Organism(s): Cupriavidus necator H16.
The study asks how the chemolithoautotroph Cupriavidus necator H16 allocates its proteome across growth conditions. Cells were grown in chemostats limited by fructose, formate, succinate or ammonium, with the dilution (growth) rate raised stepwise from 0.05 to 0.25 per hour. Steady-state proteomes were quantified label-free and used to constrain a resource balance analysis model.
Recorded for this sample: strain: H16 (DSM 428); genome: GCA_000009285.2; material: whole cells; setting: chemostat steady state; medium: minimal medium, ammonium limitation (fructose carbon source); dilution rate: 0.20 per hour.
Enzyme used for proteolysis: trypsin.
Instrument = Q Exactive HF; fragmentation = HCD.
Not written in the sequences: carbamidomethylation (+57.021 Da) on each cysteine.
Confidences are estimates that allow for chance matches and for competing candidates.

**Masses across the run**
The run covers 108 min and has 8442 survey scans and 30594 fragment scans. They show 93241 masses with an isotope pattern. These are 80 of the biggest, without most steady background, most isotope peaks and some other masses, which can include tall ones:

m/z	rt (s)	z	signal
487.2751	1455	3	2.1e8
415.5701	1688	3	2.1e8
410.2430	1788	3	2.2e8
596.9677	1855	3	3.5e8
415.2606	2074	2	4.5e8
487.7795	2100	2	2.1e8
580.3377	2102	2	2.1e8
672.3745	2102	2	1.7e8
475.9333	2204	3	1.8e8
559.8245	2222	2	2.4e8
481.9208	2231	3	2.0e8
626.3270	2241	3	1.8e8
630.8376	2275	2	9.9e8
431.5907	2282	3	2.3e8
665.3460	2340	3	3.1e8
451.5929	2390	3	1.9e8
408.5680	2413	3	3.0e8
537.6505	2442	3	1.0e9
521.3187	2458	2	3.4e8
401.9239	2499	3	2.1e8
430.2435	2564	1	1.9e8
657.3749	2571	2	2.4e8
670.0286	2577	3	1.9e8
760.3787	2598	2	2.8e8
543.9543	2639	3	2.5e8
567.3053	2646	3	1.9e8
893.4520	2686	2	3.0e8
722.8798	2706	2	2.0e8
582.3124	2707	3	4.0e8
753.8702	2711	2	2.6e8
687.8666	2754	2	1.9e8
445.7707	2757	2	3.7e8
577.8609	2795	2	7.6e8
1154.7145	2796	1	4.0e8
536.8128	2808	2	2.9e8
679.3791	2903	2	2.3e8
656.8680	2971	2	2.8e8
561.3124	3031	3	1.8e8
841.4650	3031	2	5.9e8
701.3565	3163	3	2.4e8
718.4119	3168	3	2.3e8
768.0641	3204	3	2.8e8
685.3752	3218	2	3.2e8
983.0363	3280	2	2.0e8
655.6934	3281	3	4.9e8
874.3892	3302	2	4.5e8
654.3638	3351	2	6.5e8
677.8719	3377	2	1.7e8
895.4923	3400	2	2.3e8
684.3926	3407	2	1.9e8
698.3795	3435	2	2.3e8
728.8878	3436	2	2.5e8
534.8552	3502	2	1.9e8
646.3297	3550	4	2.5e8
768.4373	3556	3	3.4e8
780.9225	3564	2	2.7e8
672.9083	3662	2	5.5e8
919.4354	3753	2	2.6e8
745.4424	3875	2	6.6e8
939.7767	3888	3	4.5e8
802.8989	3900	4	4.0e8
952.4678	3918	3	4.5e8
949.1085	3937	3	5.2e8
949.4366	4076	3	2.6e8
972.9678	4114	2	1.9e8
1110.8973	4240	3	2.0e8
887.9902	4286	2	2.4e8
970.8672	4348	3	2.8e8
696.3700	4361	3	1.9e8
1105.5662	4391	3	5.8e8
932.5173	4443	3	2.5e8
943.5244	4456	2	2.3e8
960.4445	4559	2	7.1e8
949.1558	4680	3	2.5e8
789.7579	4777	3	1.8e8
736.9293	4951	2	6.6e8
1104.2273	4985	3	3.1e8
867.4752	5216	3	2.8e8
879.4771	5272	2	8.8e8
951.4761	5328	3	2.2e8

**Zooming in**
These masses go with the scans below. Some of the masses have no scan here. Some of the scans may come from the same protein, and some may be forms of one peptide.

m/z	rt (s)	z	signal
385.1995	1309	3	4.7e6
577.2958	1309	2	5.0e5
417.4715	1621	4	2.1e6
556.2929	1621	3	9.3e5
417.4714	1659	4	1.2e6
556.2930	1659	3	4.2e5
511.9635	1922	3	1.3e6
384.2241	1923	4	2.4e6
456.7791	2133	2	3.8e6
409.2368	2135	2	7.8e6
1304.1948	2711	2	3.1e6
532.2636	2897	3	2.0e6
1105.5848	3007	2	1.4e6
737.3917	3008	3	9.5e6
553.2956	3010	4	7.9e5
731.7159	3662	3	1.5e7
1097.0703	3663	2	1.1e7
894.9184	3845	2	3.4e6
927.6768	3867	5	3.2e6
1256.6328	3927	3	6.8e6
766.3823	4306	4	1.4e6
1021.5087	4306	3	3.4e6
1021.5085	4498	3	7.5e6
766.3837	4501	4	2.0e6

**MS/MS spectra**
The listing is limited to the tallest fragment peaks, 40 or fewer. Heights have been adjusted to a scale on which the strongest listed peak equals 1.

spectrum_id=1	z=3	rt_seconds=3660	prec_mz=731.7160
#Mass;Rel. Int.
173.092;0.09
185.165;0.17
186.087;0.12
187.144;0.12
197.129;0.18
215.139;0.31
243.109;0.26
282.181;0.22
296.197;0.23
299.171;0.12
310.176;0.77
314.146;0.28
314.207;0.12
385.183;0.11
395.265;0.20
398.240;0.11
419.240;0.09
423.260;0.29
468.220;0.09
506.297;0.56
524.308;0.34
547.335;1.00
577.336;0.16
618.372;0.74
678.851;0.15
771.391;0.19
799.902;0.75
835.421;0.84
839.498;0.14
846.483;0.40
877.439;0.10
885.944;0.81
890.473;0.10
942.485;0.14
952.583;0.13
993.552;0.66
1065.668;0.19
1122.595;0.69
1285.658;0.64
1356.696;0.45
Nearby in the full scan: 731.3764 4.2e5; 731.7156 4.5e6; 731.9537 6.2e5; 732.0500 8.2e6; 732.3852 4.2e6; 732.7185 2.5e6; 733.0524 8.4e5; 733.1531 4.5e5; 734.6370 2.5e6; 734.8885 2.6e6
Top hit: [-17.0265]-QVVLTAGGQAYEFDIAPFRK (99%)
Protein: 3-isopropylmalate dehydratase small subunit (leuD, Q0K8G9)
What each peak is: 173.09: internal-TA, 186.09: internal-GQ, 187.14: internal-LT-28, 197.13: internal-LT-18, 215.14: internal-LT, 243.11: internal-GGQ, 282.18: a3, 296.20: internal-VLT-18, 310.18: b3, 314.15: internal-AGGQ, 314.21: internal-VLT, 395.27: a4, 423.26: b4, 506.30: b5-18, 524.31: b5, 547.34: y4, 577.34: b6-18, 618.37: y5, 678.85: y11^2, 771.39: y13^2, 799.90: y14^2, 835.42: y15^2, 846.48: y7, 877.44: y16-17^2, 885.94: y16^2, 890.47: b10-18, 942.49: y17^2, 993.55: y8, 1122.60: y9, 1285.66: y10, 1356.70: y11

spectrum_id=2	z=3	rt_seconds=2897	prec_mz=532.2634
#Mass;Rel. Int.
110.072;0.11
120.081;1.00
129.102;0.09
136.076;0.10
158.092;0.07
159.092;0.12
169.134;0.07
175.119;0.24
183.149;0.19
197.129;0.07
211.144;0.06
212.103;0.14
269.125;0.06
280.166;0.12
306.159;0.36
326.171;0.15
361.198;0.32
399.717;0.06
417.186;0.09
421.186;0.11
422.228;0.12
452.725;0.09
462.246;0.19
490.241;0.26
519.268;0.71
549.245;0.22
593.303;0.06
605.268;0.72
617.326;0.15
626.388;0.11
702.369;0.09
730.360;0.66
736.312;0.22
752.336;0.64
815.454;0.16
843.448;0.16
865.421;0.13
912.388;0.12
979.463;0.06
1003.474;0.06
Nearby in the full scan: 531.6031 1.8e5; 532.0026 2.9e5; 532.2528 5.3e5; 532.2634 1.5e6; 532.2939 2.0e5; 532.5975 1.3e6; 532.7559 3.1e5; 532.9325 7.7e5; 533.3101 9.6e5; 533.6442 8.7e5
Top hit: RTGFGPNLFDEWR (99%)
Protein: 3-isopropylmalate dehydratase small subunit (leuD, Q0K8G9)
What each peak is: 120.08: imm. F, 158.09: b3^2, 159.09: imm. W, 175.12: y1, 212.10: internal-PN, 269.13: internal-GPN, 361.20: y2, 422.23: b8^2, 462.25: b4, 490.24: y3, 519.27: b5, 605.27: y4, 702.37: a7, 730.36: b7, 752.34: y5, 815.45: a8, 843.45: b8, 865.42: y6, 979.46: y7

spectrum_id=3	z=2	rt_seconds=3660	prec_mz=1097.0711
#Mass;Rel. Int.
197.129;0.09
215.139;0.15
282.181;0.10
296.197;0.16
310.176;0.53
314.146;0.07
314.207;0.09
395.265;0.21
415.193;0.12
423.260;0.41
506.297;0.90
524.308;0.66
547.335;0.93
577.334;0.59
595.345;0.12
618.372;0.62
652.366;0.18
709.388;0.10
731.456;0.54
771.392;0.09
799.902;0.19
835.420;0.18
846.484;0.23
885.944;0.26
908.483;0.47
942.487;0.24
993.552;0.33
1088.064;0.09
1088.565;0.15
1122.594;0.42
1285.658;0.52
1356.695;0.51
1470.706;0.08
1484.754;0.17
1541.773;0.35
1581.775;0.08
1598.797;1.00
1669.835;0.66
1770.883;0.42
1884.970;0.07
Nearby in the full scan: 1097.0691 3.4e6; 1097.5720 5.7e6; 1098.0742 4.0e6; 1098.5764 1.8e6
Same neutral mass as scan 1, at another charge and at about the same time. Recurring here: that scan's y9, y10, y11, y13^2, y14^2, y15^2, y16^2 and y17^2.
Top hit: [-17.0265]-QVVLTAGGQAYEFDIAPFRK (99%)
Protein: 3-isopropylmalate dehydratase small subunit (leuD, Q0K8G9)
What each peak is: 197.13: internal-LT-18, 215.14: internal-LT, 282.18: a3, 296.20: internal-VLT-18, 310.18: b3, 314.15: internal-AGGQ, 314.21: internal-VLT, 395.27: a4, 423.26: b4, 506.30: b5-18, 524.31: b5, 547.34: y4, 577.33: b6-18, 595.35: b6, 618.37: y5, 652.37: b7, 709.39: b8, 731.46: y6, 771.39: y13^2, 799.90: y14^2, 835.42: y15^2, 846.48: y7, 885.94: y16^2, 908.48: b10, 942.49: y17^2, 993.55: y8, 1088.06: prec-18^2, 1088.57: prec-17^2, 1122.59: y9, 1285.66: y10, 1356.70: y11, 1484.75: y12, 1541.77: y13, 1581.78: y14-17, 1598.80: y14, 1669.84: y15, 1770.88: y16

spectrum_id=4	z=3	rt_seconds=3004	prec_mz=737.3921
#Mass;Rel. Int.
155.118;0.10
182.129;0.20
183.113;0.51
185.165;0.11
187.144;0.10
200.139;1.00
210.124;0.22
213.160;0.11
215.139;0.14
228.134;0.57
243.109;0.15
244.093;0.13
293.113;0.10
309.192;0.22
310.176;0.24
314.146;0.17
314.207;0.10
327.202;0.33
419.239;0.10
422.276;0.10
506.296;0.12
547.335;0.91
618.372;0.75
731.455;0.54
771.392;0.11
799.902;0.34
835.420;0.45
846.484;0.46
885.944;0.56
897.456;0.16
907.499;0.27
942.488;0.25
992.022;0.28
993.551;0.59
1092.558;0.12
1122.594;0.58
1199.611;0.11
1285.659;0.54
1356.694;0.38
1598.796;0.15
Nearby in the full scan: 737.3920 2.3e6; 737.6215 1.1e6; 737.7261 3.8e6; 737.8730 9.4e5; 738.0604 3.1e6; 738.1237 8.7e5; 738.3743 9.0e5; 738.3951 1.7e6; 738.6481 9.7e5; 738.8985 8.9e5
Against scan 3, the neutral mass is about 17.03 Da heavier. Shared peaks include that scan's y10, y11, y13^2, y14, y14^2, y15^2, y16^2 and y17^2. Shifted by that mass: scan 3's b3 to 327.20.
Top hit: QVVLTAGGQAYEFDIAPFRK (99%)
Protein: 3-isopropylmalate dehydratase small subunit (leuD, Q0K8G9)
What each peak is: 185.17: internal-VL-28, 187.14: internal-LT-28, 200.14: a2, 210.12: b2-18, 213.16: internal-VL, 215.14: internal-LT, 228.13: b2, 243.11: internal-GGQ, 293.11: internal-YE, 309.19: b3-18, 310.18: b3-17, 314.15: internal-AGGQ, 314.21: internal-VLT, 327.20: b3, 422.28: b4-18, 547.34: y4, 618.37: y5, 731.46: y6, 771.39: y13^2, 799.90: y14^2, 835.42: y15^2, 846.48: y7, 885.94: y16^2, 907.50: b10-18, 942.49: y17^2, 992.02: y18^2, 993.55: y8, 1122.59: y9, 1199.61: b12-18, 1285.66: y10, 1356.69: y11, 1598.80: y14

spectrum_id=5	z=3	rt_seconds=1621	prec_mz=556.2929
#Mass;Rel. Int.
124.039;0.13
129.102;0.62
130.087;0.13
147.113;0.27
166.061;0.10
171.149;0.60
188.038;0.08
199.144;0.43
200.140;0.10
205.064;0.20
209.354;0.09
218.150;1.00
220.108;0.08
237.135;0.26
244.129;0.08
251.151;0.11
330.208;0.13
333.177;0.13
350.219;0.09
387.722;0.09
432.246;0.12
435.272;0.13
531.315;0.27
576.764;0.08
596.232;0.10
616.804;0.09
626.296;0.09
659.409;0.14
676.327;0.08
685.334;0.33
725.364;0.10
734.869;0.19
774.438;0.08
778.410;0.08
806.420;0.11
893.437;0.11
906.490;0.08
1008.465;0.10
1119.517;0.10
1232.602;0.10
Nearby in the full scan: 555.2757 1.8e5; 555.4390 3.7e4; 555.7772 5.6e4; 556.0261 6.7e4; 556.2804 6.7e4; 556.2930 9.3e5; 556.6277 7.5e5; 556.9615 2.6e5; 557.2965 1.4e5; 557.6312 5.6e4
Top hit: VVVHLDDDN[+0.9840]KVVDAK (99%)
Protein: NAD-reducing hydrogenase HoxS subunit beta (hoxH, P22320)
What each peak is: 129.10: y1-18, 130.09: y1-17, 147.11: y1, 171.15: a2, 199.14: b2, 200.14: y2-18, 218.15: y2, 237.14: internal-VH, 244.13: internal-N[+0.9840]K, 251.15: internal-HL, 330.21: y6^2, 333.18: y3, 350.22: internal-VHL, 387.72: y7^2, 432.25: y4, 435.27: b4, 531.32: y5, 616.80: y11^2, 659.41: y6, 676.33: y12-18^2, 685.33: y12^2, 725.36: b13^2, 734.87: y13^2, 774.44: y7, 778.41: b7, 893.44: b8, 1008.47: b9, 1119.52: y10, 1232.60: y11

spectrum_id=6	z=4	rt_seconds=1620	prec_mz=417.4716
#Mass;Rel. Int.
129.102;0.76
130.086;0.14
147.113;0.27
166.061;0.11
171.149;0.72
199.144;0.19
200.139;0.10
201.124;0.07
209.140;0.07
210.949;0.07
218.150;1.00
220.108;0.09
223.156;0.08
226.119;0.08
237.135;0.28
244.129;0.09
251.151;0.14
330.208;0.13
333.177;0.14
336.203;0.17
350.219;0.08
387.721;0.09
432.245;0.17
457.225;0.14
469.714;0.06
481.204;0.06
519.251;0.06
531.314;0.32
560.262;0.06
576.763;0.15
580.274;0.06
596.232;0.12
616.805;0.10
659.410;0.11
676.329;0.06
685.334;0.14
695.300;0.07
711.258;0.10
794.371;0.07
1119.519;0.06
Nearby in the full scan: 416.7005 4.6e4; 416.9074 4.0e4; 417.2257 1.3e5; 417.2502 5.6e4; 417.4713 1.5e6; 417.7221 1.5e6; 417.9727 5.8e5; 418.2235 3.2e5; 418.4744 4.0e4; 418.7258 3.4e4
The same neutral mass as scan 5, in a different charge state and at about the same time. Shared peaks include that scan's y4, y5, y6, y6^2, y7^2, y10, y11^2 and y12^2.
Top hit: VVVHLDDDN[+0.9840]KVVDAK (98%)
Protein: NAD-reducing hydrogenase HoxS subunit beta (hoxH, P22320)
What each peak is: 129.10: y1-18, 130.09: y1-17, 147.11: y1, 171.15: a2, 199.14: b2, 200.14: y2-18, 201.12: y2-17, 209.14: internal-VH-28, 218.15: y2, 223.16: internal-HL-28, 237.14: internal-VH, 244.13: internal-N[+0.9840]K, 251.15: internal-HL, 330.21: y6^2, 333.18: y3, 336.20: internal-VVH, 350.22: internal-VHL, 387.72: y7^2, 432.25: y4, 457.23: y12^3, 481.20: internal-HLDD, 531.31: y5, 560.26: y10^2, 616.81: y11^2, 659.41: y6, 676.33: y12-18^2, 685.33: y12^2, 1119.52: y10

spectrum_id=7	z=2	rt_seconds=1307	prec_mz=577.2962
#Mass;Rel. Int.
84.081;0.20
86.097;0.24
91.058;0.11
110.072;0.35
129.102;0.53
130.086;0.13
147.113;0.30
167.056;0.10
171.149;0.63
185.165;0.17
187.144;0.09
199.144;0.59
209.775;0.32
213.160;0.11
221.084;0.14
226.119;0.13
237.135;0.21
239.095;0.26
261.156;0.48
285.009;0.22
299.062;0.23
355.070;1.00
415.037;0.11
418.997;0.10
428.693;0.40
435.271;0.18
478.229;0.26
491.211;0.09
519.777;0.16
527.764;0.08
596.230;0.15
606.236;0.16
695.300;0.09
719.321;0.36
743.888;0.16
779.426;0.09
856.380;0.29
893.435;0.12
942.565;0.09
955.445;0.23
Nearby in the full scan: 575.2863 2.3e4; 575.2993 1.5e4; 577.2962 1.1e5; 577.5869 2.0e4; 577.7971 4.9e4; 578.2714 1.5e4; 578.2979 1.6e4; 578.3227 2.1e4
Relative to scan 5, this peptide measures about 513.28 Da lighter. The peaks in common include that scan's b2, b4, b8 and y1. Moved by the same mass, divided by the ion's charge: scan 5's y7 to 261.16 (y2 here), y10 to 606.24 (y5 here), y11 to 719.32 (y6 here), y12^2 to 428.69 (y7^2 here), y13^2 to 478.23 (y8^2 here).
Top hit: VVVHLDDDNK (99%)
Protein: NAD-reducing hydrogenase HoxS subunit beta (hoxH, P22320)
What each peak is: 84.08: imm. K-17, 86.10: imm. L/I, 110.07: imm. H, 129.10: y1-18, 130.09: y1-17, 147.11: y1, 171.15: a2, 199.14: b2, 237.14: internal-VH, 261.16: y2, 428.69: y7^2, 435.27: b4, 478.23: y8^2, 491.21: y4, 527.76: y9^2, 606.24: y5, 719.32: y6, 856.38: y7, 893.44: b8, 955.45: y8

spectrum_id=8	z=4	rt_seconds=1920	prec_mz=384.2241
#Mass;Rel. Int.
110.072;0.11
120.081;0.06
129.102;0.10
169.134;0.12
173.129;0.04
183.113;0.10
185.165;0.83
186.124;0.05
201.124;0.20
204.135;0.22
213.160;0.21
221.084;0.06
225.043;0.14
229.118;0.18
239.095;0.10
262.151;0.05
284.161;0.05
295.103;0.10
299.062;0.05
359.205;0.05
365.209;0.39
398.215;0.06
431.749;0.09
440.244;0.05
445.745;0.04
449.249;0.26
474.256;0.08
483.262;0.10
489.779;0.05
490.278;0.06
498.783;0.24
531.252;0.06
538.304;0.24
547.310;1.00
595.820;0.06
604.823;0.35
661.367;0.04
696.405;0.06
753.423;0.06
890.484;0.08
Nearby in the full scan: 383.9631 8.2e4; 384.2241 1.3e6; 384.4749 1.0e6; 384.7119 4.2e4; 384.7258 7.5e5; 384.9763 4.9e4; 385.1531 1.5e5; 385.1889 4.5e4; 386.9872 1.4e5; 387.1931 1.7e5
Top hit: LVIDPVTRIEGHGK (99%)
Protein: NAD-reducing hydrogenase HoxS subunit beta (hoxH, P22320)
What each peak is: 110.07: imm. H, 129.10: y1-18, 173.13: internal-VT-28, 183.11: internal-VT-18, 185.17: a2, 186.12: y2-18, 201.12: internal-VT, 204.14: y2, 213.16: b2, 229.12: internal-ID, 365.21: y10^3, 398.22: y4, 440.24: y8-18^2, 449.25: y8^2, 489.78: y9-18^2, 498.78: y9^2, 538.30: y10-18^2, 547.31: y10^2, 595.82: y11-18^2, 604.82: y11^2, 661.37: y12^2, 696.41: internal-PVTRIE

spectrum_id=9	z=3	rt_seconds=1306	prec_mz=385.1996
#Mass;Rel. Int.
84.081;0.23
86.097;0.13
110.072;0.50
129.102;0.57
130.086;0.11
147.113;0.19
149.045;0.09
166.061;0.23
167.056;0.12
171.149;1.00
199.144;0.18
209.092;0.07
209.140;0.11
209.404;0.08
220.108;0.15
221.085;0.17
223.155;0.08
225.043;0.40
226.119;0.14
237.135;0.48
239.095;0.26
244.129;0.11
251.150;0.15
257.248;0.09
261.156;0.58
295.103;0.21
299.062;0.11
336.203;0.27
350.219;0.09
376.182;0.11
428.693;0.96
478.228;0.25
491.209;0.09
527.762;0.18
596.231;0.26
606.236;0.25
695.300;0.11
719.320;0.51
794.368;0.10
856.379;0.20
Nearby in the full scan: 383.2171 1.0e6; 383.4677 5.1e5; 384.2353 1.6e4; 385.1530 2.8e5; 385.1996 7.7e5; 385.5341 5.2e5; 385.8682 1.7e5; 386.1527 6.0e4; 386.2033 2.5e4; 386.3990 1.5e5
Same neutral mass as scan 7, at another charge and at about the same time. Recurring here: scan 7's y2, y4, y5, y6, y7, y7^2, y8^2 and y9^2.
Top hit: VVVHLDDDNK (99%)
Protein: NAD-reducing hydrogenase HoxS subunit beta (hoxH, P22320)
What each peak is: 84.08: imm. K-17, 86.10: imm. L/I, 110.07: imm. H, 129.10: y1-18, 130.09: y1-17, 147.11: y1, 171.15: a2, 199.14: b2, 209.14: internal-VH-28, 223.16: internal-HL-28, 237.14: internal-VH, 244.13: y2-17, 251.15: internal-HL, 261.16: y2, 336.20: internal-VVH, 350.22: internal-VHL, 376.18: y3, 428.69: y7^2, 478.23: y8^2, 491.21: y4, 527.76: y9^2, 606.24: y5, 719.32: y6, 856.38: y7

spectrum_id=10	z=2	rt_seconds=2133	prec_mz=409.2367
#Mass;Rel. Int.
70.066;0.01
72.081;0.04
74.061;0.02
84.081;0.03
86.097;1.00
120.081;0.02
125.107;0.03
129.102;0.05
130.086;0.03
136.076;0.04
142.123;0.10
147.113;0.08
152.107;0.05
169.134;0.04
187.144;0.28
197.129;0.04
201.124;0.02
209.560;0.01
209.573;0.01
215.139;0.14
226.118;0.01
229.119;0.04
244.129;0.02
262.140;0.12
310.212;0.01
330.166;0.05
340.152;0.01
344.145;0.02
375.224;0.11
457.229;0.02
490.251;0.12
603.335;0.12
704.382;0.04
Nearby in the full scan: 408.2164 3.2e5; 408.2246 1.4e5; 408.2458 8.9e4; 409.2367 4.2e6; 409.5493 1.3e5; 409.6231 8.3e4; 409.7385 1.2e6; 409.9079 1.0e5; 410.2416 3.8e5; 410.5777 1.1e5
Top hit: LTIDLDK (99%)
Protein: 3-isopropylmalate dehydratase small subunit (leuD, Q0K8G9)
What each peak is: 74.06: imm. T, 84.08: imm. K-17, 86.10: imm. L/I, 129.10: y1-18, 130.09: y1-17, 147.11: y1, 187.14: a2, 197.13: b2-18, 201.12: internal-ID-28, 215.14: b2, 229.12: internal-ID, 244.13: y2-18, 262.14: y2, 310.21: b3-18, 330.17: internal-TID, 344.15: internal-DLD, 375.22: y3, 457.23: internal-IDLD, 490.25: y4, 603.34: y5, 704.38: y6

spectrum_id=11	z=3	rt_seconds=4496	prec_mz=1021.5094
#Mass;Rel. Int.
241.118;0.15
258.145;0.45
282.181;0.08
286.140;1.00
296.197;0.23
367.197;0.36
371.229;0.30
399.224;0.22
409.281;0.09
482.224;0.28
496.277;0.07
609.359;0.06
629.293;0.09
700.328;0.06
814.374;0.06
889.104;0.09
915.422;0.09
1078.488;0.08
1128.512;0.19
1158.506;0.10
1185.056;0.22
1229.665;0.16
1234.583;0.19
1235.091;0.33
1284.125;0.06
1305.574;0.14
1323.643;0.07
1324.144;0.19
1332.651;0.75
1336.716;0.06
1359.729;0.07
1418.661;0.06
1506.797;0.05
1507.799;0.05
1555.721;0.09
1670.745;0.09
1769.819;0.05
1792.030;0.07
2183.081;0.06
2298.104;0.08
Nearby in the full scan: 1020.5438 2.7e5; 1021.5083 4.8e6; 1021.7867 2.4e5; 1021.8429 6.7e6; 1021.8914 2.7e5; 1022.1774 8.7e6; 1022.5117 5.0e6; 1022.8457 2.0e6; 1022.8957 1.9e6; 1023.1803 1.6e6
Top hit: N[+0.9840]GLLPVVLTEQQVDHLFNETNAFN[+0.9840]GYK (95%)
Protein: 3-isopropylmalate dehydratase small subunit (leuD, Q0K8G9)
What each peak is: 258.15: a3, 286.14: b3, 296.20: internal-PVV, 367.20: y3, 371.23: a4, 399.22: b4, 409.28: internal-LPVV, 482.22: y4, 496.28: b5, 629.29: y5, 700.33: y6, 814.37: y7, 915.42: y8, 1128.51: y19^2, 1158.51: y10, 1185.06: y20^2, 1234.58: y21^2, 1235.09: y21^2+i, 1284.13: y22^2, 1305.57: y11, 1323.64: y23-18^2, 1324.14: y23-17^2, 1332.65: y23^2, 1418.66: y12, 1507.80: b14, 1555.72: y13, 1670.75: y14, 1769.82: y15

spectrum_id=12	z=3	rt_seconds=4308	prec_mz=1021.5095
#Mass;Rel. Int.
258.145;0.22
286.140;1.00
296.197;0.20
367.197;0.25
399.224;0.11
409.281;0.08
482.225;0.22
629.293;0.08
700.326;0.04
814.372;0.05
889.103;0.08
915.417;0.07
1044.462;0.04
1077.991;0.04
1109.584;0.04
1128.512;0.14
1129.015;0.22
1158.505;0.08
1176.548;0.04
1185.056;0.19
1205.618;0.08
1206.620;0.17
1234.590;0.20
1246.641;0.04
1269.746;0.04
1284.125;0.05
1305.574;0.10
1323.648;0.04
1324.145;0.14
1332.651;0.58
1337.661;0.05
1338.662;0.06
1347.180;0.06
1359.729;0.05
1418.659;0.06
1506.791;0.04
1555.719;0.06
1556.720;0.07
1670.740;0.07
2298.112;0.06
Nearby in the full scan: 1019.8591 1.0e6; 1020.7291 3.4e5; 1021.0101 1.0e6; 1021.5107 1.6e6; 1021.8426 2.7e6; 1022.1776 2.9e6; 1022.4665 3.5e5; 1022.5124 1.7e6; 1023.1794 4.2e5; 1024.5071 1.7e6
Same precursor as scan 11, but 3 min earlier. Shared peaks include scan 11's y12, y13, y14, y19^2, y20^2, y21^2, y22^2 and y23^2.
Top hit: N[+0.9840]GLLPVVLTEQQVDHLFNETNAFN[+0.9840]GYK (95%)
Protein: 3-isopropylmalate dehydratase small subunit (leuD, Q0K8G9)
What each peak is: 258.15: a3, 286.14: b3, 296.20: internal-PVV, 367.20: y3, 399.22: b4, 409.28: internal-LPVV, 482.23: y4, 629.29: y5, 700.33: y6, 814.37: y7, 915.42: y8, 1044.46: y9, 1077.99: y18^2, 1128.51: y19^2, 1129.02: y19^2+i, 1158.51: y10, 1176.55: y20-17^2, 1185.06: y20^2, 1234.59: y21^2, 1284.13: y22^2, 1305.57: y11, 1323.65: y23-18^2, 1324.15: y23-17^2, 1332.65: y23^2, 1418.66: y12, 1555.72: y13, 1556.72: y13+i, 1670.74: y14

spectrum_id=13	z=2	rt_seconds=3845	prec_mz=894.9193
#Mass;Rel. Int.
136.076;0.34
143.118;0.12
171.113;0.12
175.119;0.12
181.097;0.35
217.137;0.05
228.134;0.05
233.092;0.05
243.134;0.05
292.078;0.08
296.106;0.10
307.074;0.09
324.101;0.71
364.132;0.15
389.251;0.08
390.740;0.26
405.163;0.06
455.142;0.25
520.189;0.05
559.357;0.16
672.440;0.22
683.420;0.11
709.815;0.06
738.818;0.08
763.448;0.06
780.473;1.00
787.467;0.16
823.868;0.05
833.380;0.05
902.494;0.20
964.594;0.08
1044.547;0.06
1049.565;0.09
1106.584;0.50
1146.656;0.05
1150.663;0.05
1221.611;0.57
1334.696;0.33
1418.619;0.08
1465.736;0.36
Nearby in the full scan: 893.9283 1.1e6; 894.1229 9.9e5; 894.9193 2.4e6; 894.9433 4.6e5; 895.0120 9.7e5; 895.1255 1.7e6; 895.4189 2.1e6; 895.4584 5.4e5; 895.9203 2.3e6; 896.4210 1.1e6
Top hit: YCMLN[+0.9840]GFDDIGLTLR (99%)
Protein: 3-isopropylmalate dehydratase small subunit (leuD, Q0K8G9)
What each peak is: 136.08: imm. Y, 143.12: internal-IG-28, 171.11: internal-IG, 175.12: y1, 292.08: internal-CM, 296.11: a2, 324.10: b2, 389.25: y3, 405.16: internal-CML, 455.14: b3, 520.19: internal-CMLN[+0.9840], 559.36: y5, 672.44: y6, 787.47: y7, 902.49: y8, 1049.57: y9, 1106.58: y10, 1221.61: y11, 1334.70: y12, 1465.74: y13

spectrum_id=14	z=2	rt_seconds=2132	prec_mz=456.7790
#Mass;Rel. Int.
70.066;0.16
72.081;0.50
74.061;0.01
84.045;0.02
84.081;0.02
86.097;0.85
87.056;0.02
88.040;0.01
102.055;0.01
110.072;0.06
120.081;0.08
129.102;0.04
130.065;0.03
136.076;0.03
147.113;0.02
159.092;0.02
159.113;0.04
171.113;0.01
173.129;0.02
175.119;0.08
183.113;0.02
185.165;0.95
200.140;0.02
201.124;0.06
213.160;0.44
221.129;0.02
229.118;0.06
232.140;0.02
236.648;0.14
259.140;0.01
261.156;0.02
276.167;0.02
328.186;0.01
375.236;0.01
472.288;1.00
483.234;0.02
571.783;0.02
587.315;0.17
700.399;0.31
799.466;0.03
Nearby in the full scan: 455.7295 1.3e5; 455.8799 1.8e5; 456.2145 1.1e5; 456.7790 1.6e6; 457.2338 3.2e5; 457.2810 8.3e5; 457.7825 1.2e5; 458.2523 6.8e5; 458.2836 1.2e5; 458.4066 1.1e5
Top hit: LVIDPVTR (99%)
Protein: NAD-reducing hydrogenase HoxS subunit beta (hoxH, P22320)
What each peak is: 70.07: imm. P, 72.08: imm. V, 74.06: imm. T, 86.10: imm. L/I, 88.04: imm. D, 173.13: internal-VT-28, 175.12: y1, 183.11: internal-VT-18, 185.17: a2, 201.12: internal-VT, 213.16: b2, 229.12: internal-ID, 236.65: y4^2, 259.14: y2-17, 276.17: y2, 328.19: internal-VID, 375.24: y3, 472.29: y4, 587.32: y5, 700.40: y6, 799.47: y7

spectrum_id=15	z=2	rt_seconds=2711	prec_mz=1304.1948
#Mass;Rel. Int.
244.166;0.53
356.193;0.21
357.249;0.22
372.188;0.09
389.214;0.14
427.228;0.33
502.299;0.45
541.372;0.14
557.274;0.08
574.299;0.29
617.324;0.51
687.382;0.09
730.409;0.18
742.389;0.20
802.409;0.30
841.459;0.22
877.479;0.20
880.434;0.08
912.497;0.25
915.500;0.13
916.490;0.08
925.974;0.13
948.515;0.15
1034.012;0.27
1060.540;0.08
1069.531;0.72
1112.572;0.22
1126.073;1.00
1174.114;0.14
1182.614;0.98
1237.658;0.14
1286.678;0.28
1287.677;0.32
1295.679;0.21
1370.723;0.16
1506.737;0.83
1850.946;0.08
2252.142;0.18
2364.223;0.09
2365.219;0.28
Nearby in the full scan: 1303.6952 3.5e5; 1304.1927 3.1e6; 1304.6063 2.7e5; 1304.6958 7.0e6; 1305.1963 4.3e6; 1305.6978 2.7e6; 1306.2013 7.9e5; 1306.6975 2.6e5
Top hit: FTVHSGLVAPLDRENVDTDAIIPK (90%)
Protein: 3-isopropylmalate dehydratase small subunit (leuD, Q0K8G9)
What each peak is: 244.17: y2, 357.25: y3, 541.37: y5, 742.39: b7, 841.46: b8, 912.50: b9, 925.97: b17^2, 1034.01: b19^2, 1069.53: b20^2, 1126.07: b21^2, 1182.61: b22^2, 1237.66: b12, 1295.68: prec-17^2, 1370.72: y12, 1850.95: b17, 2364.22: b22

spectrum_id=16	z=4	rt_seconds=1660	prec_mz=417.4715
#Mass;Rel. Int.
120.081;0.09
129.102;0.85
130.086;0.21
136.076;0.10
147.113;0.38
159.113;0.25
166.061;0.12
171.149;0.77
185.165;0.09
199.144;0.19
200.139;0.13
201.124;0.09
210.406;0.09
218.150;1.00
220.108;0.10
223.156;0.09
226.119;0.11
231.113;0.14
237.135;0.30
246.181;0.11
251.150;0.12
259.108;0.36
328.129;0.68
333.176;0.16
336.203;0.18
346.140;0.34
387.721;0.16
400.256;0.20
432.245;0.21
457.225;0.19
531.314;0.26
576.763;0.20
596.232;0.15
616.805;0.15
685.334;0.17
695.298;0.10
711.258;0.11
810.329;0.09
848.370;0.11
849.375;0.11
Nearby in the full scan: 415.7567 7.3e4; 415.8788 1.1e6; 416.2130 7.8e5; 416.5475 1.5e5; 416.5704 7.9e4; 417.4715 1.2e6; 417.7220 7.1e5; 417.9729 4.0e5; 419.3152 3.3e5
Same neutral mass as scan 5, in a different charge state. Shared peaks include that scan's y1, y2, y3, y4, y5, y7^2, y11^2 and y12^2.
Top hit: VVVHLDDDN[+0.9840]KVVDAK (98%)
Protein: NAD-reducing hydrogenase HoxS subunit beta (hoxH, P22320)
What each peak is: 129.10: y1-18, 130.09: y1-17, 147.11: y1, 171.15: a2, 199.14: b2, 200.14: y2-18, 201.12: y2-17, 218.15: y2, 223.16: internal-HL-28, 237.14: internal-VH, 251.15: internal-HL, 333.18: y3, 336.20: internal-VVH, 387.72: y7^2, 432.25: y4, 457.23: y12^3, 531.31: y5, 616.81: y11^2, 685.33: y12^2

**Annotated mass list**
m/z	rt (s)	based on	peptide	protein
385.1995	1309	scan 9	VVVHLDDDNK	hoxH
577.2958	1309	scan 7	VVVHLDDDNK	hoxH
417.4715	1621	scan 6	VVVHLDDDN[+0.9840]KVVDAK	hoxH
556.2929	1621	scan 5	VVVHLDDDN[+0.9840]KVVDAK	hoxH
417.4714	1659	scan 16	VVVHLDDDN[+0.9840]KVVDAK	hoxH
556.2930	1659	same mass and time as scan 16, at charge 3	VVVHLDDDN[+0.9840]KVVDAK	hoxH
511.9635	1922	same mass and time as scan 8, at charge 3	LVIDPVTRIEGHGK	hoxH
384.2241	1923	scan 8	LVIDPVTRIEGHGK	hoxH
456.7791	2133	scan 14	LVIDPVTR	hoxH
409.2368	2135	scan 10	LTIDLDK	leuD
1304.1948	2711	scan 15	FTVHSGLVAPLDRENVDTDAIIPK	leuD
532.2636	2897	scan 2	RTGFGPNLFDEWR	leuD
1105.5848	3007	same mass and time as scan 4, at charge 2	QVVLTAGGQAYEFDIAPFRK	leuD
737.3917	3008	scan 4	QVVLTAGGQAYEFDIAPFRK	leuD
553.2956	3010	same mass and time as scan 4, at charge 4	QVVLTAGGQAYEFDIAPFRK	leuD
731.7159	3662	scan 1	[-17.0265]-QVVLTAGGQAYEFDIAPFRK	leuD
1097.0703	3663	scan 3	[-17.0265]-QVVLTAGGQAYEFDIAPFRK	leuD
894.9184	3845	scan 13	YCMLN[+0.9840]GFDDIGLTLR	leuD
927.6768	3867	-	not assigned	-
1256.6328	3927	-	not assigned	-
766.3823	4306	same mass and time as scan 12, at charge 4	N[+0.9840]GLLPVVLTEQQVDHLFNETNAFN[+0.9840]GYK	leuD
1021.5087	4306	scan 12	N[+0.9840]GLLPVVLTEQQVDHLFNETNAFN[+0.9840]GYK	leuD
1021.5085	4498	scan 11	N[+0.9840]GLLPVVLTEQQVDHLFNETNAFN[+0.9840]GYK	leuD
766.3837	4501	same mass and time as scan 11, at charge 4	N[+0.9840]GLLPVVLTEQQVDHLFNETNAFN[+0.9840]GYK	leuD

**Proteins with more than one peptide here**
- Scans 1, 2, 3, 4, 10, 11, 12, 13 and 15: 6 peptides of 3-isopropylmalate dehydratase small subunit (leuD, Q0K8G9). These scans cover residues 4-27, 35-47 and 123-191 of its 216 residues.
- Scans 5, 6, 7, 8, 9, 14 and 16: 4 peptides of NAD-reducing hydrogenase HoxS subunit beta (hoxH, P22320). These scans cover residues 5-33 of its 488 residues.